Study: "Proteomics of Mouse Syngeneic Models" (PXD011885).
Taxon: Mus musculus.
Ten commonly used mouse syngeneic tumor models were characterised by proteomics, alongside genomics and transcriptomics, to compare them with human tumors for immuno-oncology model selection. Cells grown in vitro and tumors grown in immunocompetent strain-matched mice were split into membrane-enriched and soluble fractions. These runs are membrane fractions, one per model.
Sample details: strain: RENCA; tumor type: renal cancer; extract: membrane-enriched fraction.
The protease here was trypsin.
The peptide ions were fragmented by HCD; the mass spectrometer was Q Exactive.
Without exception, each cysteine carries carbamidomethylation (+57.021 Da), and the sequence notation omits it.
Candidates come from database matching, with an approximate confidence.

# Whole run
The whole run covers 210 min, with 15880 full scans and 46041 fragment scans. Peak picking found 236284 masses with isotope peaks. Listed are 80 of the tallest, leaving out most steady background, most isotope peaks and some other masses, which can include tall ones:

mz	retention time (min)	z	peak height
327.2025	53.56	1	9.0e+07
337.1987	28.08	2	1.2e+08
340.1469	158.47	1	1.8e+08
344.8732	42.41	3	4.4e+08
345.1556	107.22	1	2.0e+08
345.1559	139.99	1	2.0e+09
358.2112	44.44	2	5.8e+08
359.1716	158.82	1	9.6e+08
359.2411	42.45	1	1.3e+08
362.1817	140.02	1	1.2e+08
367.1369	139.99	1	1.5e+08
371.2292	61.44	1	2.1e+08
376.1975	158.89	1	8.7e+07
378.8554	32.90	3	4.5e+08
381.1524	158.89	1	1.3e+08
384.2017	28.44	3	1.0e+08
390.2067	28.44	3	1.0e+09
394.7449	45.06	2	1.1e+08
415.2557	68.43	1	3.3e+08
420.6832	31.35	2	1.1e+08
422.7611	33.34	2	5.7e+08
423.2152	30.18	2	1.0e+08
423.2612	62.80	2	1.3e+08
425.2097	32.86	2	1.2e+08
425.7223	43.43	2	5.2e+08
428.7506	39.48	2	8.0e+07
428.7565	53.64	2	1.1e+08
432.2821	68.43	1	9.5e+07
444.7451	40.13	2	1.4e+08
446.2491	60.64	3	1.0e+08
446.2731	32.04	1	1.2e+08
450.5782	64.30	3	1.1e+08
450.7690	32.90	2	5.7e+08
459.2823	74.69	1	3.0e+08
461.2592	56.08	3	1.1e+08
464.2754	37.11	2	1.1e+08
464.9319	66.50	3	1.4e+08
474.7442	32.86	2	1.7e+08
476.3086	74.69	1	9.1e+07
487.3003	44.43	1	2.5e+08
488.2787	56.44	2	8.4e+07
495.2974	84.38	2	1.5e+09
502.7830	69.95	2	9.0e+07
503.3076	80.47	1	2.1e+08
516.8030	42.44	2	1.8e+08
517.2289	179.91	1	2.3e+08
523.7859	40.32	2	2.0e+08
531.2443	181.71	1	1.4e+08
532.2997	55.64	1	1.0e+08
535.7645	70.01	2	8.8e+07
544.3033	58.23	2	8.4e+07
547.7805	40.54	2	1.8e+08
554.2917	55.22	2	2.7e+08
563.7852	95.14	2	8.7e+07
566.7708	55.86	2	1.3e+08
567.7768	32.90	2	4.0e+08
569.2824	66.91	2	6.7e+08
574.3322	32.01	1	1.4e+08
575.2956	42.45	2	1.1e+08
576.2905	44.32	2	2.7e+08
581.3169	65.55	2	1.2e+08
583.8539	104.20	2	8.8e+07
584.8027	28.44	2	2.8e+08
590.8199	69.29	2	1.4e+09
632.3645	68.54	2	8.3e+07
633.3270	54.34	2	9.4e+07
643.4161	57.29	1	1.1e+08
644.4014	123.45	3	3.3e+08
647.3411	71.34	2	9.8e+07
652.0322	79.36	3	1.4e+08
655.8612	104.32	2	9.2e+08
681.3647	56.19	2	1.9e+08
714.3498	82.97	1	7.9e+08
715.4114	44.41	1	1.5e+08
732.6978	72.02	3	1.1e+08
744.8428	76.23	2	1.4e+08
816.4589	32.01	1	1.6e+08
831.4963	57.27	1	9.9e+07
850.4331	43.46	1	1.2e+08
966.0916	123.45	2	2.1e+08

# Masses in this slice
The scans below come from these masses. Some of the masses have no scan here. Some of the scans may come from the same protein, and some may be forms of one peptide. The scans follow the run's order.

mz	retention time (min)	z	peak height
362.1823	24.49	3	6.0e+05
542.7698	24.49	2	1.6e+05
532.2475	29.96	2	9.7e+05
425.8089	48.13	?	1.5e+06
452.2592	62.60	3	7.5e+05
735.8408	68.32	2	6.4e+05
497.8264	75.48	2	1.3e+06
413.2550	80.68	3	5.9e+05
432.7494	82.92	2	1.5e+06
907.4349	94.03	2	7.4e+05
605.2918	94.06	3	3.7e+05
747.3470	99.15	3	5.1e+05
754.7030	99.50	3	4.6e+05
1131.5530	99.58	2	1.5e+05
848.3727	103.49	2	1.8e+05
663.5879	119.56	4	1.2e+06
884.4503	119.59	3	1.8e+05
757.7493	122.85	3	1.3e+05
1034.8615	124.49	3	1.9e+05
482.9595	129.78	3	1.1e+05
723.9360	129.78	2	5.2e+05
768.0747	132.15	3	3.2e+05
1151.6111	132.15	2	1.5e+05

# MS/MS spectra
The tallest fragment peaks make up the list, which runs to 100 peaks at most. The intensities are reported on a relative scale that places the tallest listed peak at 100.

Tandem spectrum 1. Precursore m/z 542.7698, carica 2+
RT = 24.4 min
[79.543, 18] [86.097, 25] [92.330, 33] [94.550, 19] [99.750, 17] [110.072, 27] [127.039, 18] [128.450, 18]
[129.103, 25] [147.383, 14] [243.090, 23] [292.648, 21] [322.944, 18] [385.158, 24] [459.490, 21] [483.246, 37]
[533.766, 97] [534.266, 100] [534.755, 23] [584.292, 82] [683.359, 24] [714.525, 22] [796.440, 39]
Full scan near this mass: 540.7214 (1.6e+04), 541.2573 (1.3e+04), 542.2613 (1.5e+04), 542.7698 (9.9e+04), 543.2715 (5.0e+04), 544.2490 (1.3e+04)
Identified fragments: 86.097 imm. L/I; 110.072 imm. H; 292.648 y5++; 385.158 b3-NH3; 483.246 y4; 533.766 prec-H2O++; 534.266 prec-NH3++; 584.292 y5; 683.359 y6; 796.440 y7
Candidate sequences:
1. QCLVTHNGR, probability 0.99
Source protein: H(+)/Cl(-) exchange transporter 5 (Clcn5, Q9WVD4)

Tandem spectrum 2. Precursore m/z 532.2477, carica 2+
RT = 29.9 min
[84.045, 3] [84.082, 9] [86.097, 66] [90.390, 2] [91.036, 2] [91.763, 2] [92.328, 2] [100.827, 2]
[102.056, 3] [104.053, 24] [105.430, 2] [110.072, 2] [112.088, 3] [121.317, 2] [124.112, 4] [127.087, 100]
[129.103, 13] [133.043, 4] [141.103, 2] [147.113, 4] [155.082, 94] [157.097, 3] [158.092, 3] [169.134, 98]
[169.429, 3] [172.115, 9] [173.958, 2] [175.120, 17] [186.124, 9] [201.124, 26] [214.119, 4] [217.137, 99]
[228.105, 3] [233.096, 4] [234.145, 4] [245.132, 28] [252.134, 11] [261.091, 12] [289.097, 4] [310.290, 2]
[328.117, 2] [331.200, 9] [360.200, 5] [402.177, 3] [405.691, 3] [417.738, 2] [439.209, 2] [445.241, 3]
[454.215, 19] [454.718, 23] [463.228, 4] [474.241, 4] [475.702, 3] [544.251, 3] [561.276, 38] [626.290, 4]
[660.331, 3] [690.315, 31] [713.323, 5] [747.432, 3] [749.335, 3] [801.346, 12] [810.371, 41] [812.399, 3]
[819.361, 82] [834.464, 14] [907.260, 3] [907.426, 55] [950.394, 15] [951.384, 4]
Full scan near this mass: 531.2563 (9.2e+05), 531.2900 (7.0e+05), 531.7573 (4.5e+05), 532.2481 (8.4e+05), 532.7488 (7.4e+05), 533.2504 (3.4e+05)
Identified fragments: 84.045 imm. E-H2O; 86.097 imm. L/I; 102.056 imm. E; 104.053 imm. M; 112.088 imm. R-NH3; 158.092 y1-NH3; 175.120 y1; 217.137 a2; 245.132 b2; 360.200 y3; 474.241 y4; 475.702 y8++; 544.251 y5-NH3; 561.276 y5; 690.315 y6; 801.346 y7-H2O; 819.361 y7; 950.394 y8
Candidate sequences:
1. LMEESNANR, probability 0.99
Source protein: Polycystin-2 (Pkd2, O35245)
Probably co-isolated: GPPPSYGGSSR (2+, m/z 531.26): 155.082 b2; 252.134 b3; 463.228 y5; 626.290 y6; 713.323 b8; 810.371 y8; 907.426 y9

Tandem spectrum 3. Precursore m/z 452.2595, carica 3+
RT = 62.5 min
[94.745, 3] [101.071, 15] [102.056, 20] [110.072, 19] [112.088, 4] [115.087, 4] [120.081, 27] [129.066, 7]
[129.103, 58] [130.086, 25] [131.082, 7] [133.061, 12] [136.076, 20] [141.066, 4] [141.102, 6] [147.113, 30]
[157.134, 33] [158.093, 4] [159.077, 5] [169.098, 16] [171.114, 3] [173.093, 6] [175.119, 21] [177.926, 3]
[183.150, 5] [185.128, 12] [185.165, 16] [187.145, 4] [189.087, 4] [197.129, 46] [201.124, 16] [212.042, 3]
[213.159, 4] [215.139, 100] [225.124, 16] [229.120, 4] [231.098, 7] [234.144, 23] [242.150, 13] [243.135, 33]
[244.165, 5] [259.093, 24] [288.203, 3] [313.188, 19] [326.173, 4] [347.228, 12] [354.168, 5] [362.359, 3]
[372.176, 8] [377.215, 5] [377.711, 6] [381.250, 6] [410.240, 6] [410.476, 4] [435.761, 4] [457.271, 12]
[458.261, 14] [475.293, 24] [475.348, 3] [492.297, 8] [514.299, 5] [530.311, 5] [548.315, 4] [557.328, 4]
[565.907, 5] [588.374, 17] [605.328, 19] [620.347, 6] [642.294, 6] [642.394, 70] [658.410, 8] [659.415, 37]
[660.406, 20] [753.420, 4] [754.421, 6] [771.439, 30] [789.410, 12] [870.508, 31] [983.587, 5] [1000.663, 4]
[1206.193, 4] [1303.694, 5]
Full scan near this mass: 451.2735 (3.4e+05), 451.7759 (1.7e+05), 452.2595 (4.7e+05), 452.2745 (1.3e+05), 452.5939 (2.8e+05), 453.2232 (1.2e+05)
Identified fragments: 102.056 imm. E; 112.088 imm. R-NH3; 129.103 y1-H2O; 130.086 y1-NH3; 147.113 y1; 215.139 a2; 225.124 b2-H2O; 243.135 b2; 313.188 y5-NH3++; 326.173 internal VEP; 354.168 b3-H2O; 372.176 b3; 377.215 y6-H2O++; 377.711 y6-NH3++; 435.761 y7++; 492.297 y8++; 642.394 y5; 753.420 y6-H2O; 771.439 y6; 870.508 y7; 983.587 y8
Candidate sequences:
1. IEEIVEPLREK, probability 0.99
Source protein: UDP-glucuronic acid decarboxylase 1 (Uxs1, Q91XL3)

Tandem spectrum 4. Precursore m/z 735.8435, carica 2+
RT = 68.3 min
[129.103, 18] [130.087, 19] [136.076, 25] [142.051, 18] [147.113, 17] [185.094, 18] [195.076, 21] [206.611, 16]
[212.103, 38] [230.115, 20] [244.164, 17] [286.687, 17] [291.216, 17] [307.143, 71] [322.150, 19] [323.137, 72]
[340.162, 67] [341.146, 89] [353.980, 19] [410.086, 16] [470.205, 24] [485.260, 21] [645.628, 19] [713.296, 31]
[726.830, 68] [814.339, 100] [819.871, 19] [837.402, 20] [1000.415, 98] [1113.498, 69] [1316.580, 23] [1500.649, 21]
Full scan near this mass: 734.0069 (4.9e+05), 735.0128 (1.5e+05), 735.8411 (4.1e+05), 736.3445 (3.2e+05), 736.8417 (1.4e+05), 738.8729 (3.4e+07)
Identified fragments: 129.103 y1-H2O; 130.087 y1-NH3; 136.076 imm. Y; 147.113 y1; 212.103 b2-H2O; 230.115 b2; 307.143 y2; 340.162 b3-H2O; 341.146 b3-NH3; 470.205 y3; 713.296 y5; 726.830 prec-H2O++; 814.339 y6; 1000.415 y7; 1113.498 y8
Candidate sequences:
1. QTQLWTNEYCK, probability 0.99
Source protein: Mitochondrial glutathione transporter SLC25A40 (Slc25a40, Q8BGP6)

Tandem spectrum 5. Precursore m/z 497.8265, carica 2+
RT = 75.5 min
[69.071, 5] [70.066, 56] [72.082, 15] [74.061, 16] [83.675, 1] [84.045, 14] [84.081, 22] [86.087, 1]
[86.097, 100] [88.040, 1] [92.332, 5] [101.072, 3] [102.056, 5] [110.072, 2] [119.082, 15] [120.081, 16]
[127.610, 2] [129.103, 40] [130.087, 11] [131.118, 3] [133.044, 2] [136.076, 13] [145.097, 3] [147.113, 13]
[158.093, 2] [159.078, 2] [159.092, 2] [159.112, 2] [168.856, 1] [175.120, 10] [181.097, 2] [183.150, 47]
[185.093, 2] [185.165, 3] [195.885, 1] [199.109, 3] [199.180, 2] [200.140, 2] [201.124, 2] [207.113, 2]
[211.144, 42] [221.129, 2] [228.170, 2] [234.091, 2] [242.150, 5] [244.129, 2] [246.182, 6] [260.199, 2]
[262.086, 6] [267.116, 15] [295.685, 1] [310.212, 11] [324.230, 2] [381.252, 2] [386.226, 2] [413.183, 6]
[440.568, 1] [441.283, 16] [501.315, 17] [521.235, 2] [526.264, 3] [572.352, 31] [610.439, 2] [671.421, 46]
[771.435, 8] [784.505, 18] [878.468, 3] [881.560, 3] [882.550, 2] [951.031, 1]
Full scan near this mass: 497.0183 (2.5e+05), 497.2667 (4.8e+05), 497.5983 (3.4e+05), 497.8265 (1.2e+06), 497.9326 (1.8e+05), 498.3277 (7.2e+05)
Identified fragments: 70.066 imm. P; 72.082 imm. V; 86.097 imm. L/I; 158.093 y1-NH3; 175.120 y1; 183.150 a2; 211.144 b2; 310.212 internal PIV; 324.230 b3; 381.252 internal PIVA; 441.283 y9++; 501.315 y5; 572.352 y6; 671.421 y7; 784.505 y8; 881.560 y9
Candidate sequences:
1. IPIVAGVVAR, probability 0.99
Source protein: Mitochondrial glutathione transporter SLC25A40 (Slc25a40, Q8BGP6)

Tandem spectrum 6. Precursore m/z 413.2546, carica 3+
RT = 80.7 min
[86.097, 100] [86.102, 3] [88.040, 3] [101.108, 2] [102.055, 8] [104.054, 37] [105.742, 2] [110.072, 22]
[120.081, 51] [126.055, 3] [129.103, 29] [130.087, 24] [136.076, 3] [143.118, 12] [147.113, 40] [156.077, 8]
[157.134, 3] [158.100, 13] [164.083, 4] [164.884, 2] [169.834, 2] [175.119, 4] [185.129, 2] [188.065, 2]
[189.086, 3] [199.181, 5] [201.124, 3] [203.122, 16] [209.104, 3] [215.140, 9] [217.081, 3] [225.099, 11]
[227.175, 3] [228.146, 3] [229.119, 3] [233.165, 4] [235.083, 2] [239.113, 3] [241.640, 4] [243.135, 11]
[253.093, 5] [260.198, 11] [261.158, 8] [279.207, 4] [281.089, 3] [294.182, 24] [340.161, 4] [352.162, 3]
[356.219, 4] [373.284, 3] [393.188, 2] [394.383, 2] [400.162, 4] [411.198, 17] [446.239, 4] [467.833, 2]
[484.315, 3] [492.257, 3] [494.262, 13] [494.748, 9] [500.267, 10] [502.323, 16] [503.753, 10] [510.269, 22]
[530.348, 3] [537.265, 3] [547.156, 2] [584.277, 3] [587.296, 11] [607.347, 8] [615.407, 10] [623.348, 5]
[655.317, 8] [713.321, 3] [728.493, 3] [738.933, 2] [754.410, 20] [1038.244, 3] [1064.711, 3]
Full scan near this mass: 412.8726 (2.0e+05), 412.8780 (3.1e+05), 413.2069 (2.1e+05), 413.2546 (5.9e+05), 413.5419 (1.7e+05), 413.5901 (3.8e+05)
Identified fragments: 86.097 imm. L/I; 101.108 imm. K; 102.055 imm. E; 110.072 imm. H; 129.103 y1-H2O; 130.087 y1-NH3; 147.113 y1; 260.198 y2; 340.161 b3; 356.219 internal LLE; 373.284 y3; 393.188 b4-H2O; 411.198 b4; 484.315 y4-H2O; 492.257 b5-H2O; 502.323 y4; 510.269 b5; 615.407 y5; 623.348 b6; 728.493 y6
Candidate sequences:
1. TTHAVLLEIIK, probability 0.90
Source protein: Peroxisomal membrane protein PMP34 (Slc25a17, O70579)

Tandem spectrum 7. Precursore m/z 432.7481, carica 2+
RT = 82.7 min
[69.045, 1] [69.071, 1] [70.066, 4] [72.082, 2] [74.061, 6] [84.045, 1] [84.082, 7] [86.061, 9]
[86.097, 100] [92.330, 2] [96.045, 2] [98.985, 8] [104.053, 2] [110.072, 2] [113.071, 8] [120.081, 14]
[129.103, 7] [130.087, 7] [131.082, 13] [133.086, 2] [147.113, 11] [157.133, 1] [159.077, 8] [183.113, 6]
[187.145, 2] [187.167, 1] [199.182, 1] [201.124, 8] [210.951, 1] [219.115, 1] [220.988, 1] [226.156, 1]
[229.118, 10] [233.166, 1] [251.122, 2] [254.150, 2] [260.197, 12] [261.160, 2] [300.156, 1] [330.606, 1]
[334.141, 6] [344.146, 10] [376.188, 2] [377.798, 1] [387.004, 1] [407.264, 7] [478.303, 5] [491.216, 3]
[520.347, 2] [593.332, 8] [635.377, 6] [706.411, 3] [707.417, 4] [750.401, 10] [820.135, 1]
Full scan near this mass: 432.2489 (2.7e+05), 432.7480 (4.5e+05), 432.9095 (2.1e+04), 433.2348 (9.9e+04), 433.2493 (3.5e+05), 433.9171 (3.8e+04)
Identified fragments: 74.061 imm. T; 84.082 imm. K-NH3; 86.097 imm. L/I; 120.081 imm. F; 129.103 y1-H2O; 130.087 y1-NH3; 131.082 a2; 147.113 y1; 159.077 b2; 219.115 internal AF; 233.166 internal FL-CO; 254.150 b3-H2O; 260.197 y2; 261.160 internal FL; 300.156 internal LDA; 334.141 internal DAF; 407.264 y3; 478.303 y4; 593.332 y5; 706.411 y6
Candidate sequences:
1. GTLDAFLK, probability 0.99
Source protein: Mitochondrial glutathione transporter SLC25A40 (Slc25a40, Q8BGP6)
Probably co-isolated: LDDLFLK (2+, m/z 432.25): 229.118 b2; 344.146 b3; 520.347 y4; 635.377 y5; 750.401 y6

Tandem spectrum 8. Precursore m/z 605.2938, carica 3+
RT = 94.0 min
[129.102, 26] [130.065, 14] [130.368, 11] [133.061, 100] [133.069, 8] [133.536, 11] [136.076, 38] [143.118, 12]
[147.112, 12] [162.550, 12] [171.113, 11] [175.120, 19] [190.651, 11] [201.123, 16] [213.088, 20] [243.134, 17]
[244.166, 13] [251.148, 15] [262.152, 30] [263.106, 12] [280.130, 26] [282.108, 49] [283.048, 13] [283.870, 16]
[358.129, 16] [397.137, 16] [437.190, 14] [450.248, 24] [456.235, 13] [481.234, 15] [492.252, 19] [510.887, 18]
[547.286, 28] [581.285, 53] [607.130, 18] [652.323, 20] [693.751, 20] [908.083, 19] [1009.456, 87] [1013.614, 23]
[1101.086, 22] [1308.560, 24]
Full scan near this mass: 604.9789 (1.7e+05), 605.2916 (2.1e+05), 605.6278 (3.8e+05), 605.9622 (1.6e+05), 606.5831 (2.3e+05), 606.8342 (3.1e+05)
Identified fragments: 133.061 y1; 251.148 b2; 263.106 y2-NH3; 280.130 y2; 450.248 b4; 581.285 b5; 652.323 b6; 1009.456 b9; 1308.560 b12
Candidate sequences:
1. HIAQMANQDPDSILFN, probability 0.99
Source protein: H(+)/Cl(-) exchange transporter 5 (Clcn5, Q9WVD4)

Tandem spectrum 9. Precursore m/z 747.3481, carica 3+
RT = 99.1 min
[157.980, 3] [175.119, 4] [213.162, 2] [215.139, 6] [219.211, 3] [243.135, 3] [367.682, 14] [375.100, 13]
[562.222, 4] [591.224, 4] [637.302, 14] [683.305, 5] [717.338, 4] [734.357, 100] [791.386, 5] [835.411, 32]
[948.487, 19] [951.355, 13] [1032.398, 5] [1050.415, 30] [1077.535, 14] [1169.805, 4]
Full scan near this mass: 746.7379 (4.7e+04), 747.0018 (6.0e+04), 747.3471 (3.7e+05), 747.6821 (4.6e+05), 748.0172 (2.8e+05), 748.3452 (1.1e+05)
Identified fragments: 175.119 y1; 367.682 b6++; 717.338 b6-NH3; 734.357 b6; 791.386 b7
Candidate sequences:
1. QQHRSPGAFGMSDMYLVCR, probability 0.60
Source protein: Nucleoside diphosphate-linked moiety X motif 6 (Nudt6, Q8CH40), if the peptide is right

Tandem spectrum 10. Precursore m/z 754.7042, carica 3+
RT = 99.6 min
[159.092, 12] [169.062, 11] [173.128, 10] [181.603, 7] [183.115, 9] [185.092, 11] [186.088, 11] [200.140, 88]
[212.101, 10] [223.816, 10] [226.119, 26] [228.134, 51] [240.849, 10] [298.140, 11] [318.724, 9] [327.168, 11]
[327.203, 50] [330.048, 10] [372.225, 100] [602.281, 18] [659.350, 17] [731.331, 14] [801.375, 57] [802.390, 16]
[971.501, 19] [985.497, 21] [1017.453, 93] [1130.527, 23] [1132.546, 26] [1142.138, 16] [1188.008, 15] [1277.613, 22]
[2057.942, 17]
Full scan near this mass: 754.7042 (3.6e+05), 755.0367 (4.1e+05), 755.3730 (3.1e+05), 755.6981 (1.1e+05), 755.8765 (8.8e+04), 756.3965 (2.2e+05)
Identified fragments: 200.140 a2; 226.119 internal PQ; 228.134 b2; 327.203 b3; 372.225 y3; 602.281 y5; 801.375 y7; 985.497 b10; 1017.453 y9; 1130.527 y10; 1277.613 y11
Candidate sequences:
1. NLVGSGSEIQFLSEAQDDPQK, probability 0.90
Source protein: UDP-glucuronic acid decarboxylase 1 (Uxs1, Q91XL3)

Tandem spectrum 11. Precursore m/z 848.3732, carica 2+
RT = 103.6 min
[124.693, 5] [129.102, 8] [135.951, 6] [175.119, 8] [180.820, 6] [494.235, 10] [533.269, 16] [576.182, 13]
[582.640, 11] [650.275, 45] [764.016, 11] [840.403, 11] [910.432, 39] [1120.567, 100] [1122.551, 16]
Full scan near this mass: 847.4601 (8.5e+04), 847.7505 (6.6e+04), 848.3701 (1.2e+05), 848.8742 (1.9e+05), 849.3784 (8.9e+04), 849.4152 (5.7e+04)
Identified fragments: 175.119 y1; 576.182 b5; 650.275 y5; 910.432 y7; 1120.567 y9
Candidate sequences:
1. DDDETPIFLSPCMR, probability 0.90
Source protein: DNA (cytosine-5)-methyltransferase 1 (Dnmt1, P13864)

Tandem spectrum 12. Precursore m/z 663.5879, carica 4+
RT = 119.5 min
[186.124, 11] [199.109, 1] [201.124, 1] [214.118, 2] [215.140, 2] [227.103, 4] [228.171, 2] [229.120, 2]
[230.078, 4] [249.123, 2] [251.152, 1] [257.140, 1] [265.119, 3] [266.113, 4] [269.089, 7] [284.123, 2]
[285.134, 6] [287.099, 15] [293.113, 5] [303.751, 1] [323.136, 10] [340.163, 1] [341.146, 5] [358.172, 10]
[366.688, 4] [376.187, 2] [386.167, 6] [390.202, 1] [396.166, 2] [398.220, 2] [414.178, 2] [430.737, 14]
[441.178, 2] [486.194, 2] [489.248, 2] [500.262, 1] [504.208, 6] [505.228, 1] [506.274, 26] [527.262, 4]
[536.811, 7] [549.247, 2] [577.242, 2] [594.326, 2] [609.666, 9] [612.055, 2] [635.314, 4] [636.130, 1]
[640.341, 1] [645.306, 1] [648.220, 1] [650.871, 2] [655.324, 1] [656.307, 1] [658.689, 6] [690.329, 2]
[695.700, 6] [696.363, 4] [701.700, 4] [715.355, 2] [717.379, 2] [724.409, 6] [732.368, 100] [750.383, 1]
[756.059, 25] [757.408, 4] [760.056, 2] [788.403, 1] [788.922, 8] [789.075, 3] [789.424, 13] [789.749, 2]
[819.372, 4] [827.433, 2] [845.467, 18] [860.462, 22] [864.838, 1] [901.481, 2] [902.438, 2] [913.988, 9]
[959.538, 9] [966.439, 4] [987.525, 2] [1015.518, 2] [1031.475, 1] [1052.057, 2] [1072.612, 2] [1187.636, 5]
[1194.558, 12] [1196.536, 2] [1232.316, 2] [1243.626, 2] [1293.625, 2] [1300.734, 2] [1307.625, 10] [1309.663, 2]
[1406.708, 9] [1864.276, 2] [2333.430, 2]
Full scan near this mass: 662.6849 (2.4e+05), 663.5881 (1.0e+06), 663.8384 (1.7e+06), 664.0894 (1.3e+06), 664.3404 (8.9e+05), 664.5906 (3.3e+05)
Identified fragments: 186.124 internal NV-CO; 199.109 internal PE-CO; 201.124 internal LD-CO; 214.118 internal NV; 227.103 internal PE; 228.171 internal VK; 229.120 internal LD; 230.078 internal DN; 251.152 internal HL; 257.140 internal FH-CO; 265.119 internal YE-CO; 269.089 b3-H2O; 285.134 internal FH; 287.099 b3; 293.113 internal YE; 358.172 y6-NH3++; 366.688 y6++; 376.187 internal FLD; 386.167 b4; 390.202 internal LEF; 396.166 internal EFH-H2O; 398.220 internal FHL; 414.178 internal EFH; 430.737 y7++; 489.248 y4-NH3; 505.228 internal EFLD; 506.274 y4; 527.262 internal EFHL; 536.811 y9++; 577.242 internal YEFH; 594.326 y10++; 609.666 y15+++; 635.314 y5; 650.871 y11++; 658.689 y16+++; 701.700 y17+++; 715.355 y6-NH3; 724.409 y12++; 732.368 y6; 756.059 y18+++; 788.922 y13++; 789.075 y19+++; 789.424 y13++ iso1; 845.467 y14++; 860.462 y7; 913.988 y15++; 959.538 y8; 987.525 y16++; 1052.057 y17++; 1072.612 y9; 1187.636 y10; 1300.734 y11
Candidate sequences:
1. GDNVYEFHLEFLDLVKPEPAYR, probability 0.99
Source protein: Very-long-chain (3R)-3-hydroxyacyl-CoA dehydratase 3 (Hacd3, Q8K2C9)

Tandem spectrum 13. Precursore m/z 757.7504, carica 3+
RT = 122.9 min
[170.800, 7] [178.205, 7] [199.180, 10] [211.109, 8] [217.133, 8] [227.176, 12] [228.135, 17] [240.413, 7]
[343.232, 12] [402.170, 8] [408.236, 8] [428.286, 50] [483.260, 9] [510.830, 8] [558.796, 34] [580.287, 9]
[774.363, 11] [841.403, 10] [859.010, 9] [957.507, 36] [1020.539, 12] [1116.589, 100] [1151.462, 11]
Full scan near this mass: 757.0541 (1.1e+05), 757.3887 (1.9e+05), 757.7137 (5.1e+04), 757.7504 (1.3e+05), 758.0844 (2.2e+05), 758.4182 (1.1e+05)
Identified fragments: 199.180 a2; 227.176 b2; 343.232 y3; 483.260 internal PATGGV; 558.796 y9++; 774.363 internal PSWQFQ; 957.507 b10; 1116.589 y9
Candidate sequences:
1. LLAEFPATGGVVPSWQFQPVK, probability 0.60
Source protein: Polycystin-2 (Pkd2, O35245), if the peptide is right

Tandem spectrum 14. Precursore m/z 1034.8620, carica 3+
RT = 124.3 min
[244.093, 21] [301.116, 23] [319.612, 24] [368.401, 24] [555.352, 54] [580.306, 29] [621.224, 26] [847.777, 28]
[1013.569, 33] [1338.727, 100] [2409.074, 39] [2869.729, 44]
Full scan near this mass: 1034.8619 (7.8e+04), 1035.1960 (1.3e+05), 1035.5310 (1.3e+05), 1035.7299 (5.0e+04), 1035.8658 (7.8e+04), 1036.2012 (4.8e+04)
Identified fragments: 244.093 b2; 301.116 b3; 555.352 y5; 1013.569 y9; 1338.727 y12
Candidate sequences:
1. QDGVVSTSIIYFTEHSPPMPPYTPPTLK, probability 0.60
Source protein: H(+)/Cl(-) exchange transporter 5 (Clcn5, Q9WVD4), if the peptide is right

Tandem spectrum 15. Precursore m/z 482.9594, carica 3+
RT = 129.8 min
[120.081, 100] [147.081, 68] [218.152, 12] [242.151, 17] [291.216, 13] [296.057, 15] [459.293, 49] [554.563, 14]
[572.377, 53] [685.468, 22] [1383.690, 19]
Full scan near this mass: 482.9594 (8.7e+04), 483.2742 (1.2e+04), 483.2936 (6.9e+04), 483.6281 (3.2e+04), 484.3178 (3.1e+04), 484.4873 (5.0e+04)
Identified fragments: 120.081 imm. F; 218.152 y2; 242.151 internal IGA; 459.293 y5; 572.377 y6; 685.468 y7
Candidate sequences:
1. LSSLDVFIIGAIAK, probability 0.90
Source protein: Peroxisomal membrane protein PMP34 (Slc25a17, O70579)

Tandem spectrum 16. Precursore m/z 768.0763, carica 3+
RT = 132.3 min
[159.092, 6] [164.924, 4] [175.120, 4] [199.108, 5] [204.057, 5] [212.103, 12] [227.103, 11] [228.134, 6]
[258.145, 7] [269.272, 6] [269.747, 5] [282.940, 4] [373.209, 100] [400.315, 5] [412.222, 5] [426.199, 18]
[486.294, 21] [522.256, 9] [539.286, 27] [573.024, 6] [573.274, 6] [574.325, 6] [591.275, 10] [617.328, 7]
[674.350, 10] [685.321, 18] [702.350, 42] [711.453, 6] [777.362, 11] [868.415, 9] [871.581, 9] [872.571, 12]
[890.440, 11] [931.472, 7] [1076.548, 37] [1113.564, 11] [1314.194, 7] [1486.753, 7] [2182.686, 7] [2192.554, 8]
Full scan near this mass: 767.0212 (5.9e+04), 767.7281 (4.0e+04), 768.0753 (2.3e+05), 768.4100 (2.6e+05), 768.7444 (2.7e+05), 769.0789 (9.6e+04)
Identified fragments: 199.108 internal PE-CO; 212.103 b2; 227.103 internal PE; 228.134 internal LN; 258.145 y2-H2O; 373.209 y3; 412.222 internal PSLN; 426.199 b4; 486.294 y4; 522.256 b5-NH3; 539.286 b5; 674.350 a6; 685.321 b6-NH3; 702.350 b6; 868.415 b8-H2O; 1113.564 b10
Candidate sequences:
1. NPDVLYPSLNIGSFDLAIPEK, probability 0.90
Source protein: Alpha-1,3/1,6-mannosyltransferase ALG2 (Alg2, Q9DBE8)

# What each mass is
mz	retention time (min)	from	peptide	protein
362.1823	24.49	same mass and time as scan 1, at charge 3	QCLVTHNGR	Clcn5
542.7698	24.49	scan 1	QCLVTHNGR	Clcn5
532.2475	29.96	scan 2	LMEESNANR	Pkd2
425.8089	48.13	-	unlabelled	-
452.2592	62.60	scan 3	IEEIVEPLREK	Uxs1
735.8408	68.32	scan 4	QTQLWTNEYCK	Slc25a40
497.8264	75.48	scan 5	IPIVAGVVAR	Slc25a40
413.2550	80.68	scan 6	TTHAVLLEIIK	Slc25a17
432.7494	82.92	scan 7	GTLDAFLK	Slc25a40
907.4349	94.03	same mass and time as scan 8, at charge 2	HIAQMANQDPDSILFN	Clcn5
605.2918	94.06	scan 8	HIAQMANQDPDSILFN	Clcn5
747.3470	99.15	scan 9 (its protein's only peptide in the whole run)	QQHRSPGAFGMSDMYLVCR (uncertain)	Nudt6, if the peptide is right (rests on one peptide)
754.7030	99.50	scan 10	NLVGSGSEIQFLSEAQDDPQK	Uxs1
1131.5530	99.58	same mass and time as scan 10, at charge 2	NLVGSGSEIQFLSEAQDDPQK	Uxs1
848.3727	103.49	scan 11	DDDETPIFLSPCMR	Dnmt1
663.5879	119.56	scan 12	GDNVYEFHLEFLDLVKPEPAYR	Hacd3
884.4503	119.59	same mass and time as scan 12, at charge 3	GDNVYEFHLEFLDLVKPEPAYR	Hacd3
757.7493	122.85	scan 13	LLAEFPATGGVVPSWQFQPVK (uncertain)	Pkd2, if the peptide is right
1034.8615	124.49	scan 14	QDGVVSTSIIYFTEHSPPMPPYTPPTLK (uncertain)	Clcn5, if the peptide is right
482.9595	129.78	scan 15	LSSLDVFIIGAIAK	Slc25a17
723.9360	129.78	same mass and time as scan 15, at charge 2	LSSLDVFIIGAIAK	Slc25a17
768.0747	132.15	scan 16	NPDVLYPSLNIGSFDLAIPEK	Alg2
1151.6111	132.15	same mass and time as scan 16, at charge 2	NPDVLYPSLNIGSFDLAIPEK	Alg2

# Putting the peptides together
- Scans 1 and 8: 2 peptides of H(+)/Cl(-) exchange transporter 5 (Clcn5, Q9WVD4). These scans cover residues 780-788 and 801-816 of its 816 residues. Scan 14 may belong here too.
- Scans 3 and 10: 2 peptides of UDP-glucuronic acid decarboxylase 1 (Uxs1, Q91XL3). These scans cover residues 55-65 and 340-360 of its 420 residues.
- Scans 4, 5 and 7: 3 peptides of Mitochondrial glutathione transporter SLC25A40 (Slc25a40, Q8BGP6). These scans cover residues 87-94, 144-153 and 265-275 of its 337 residues.
- Scans 6 and 15: 2 peptides of Peroxisomal membrane protein PMP34 (Slc25a17, O70579). These scans cover residues 47-57 and 200-213 of its 307 residues.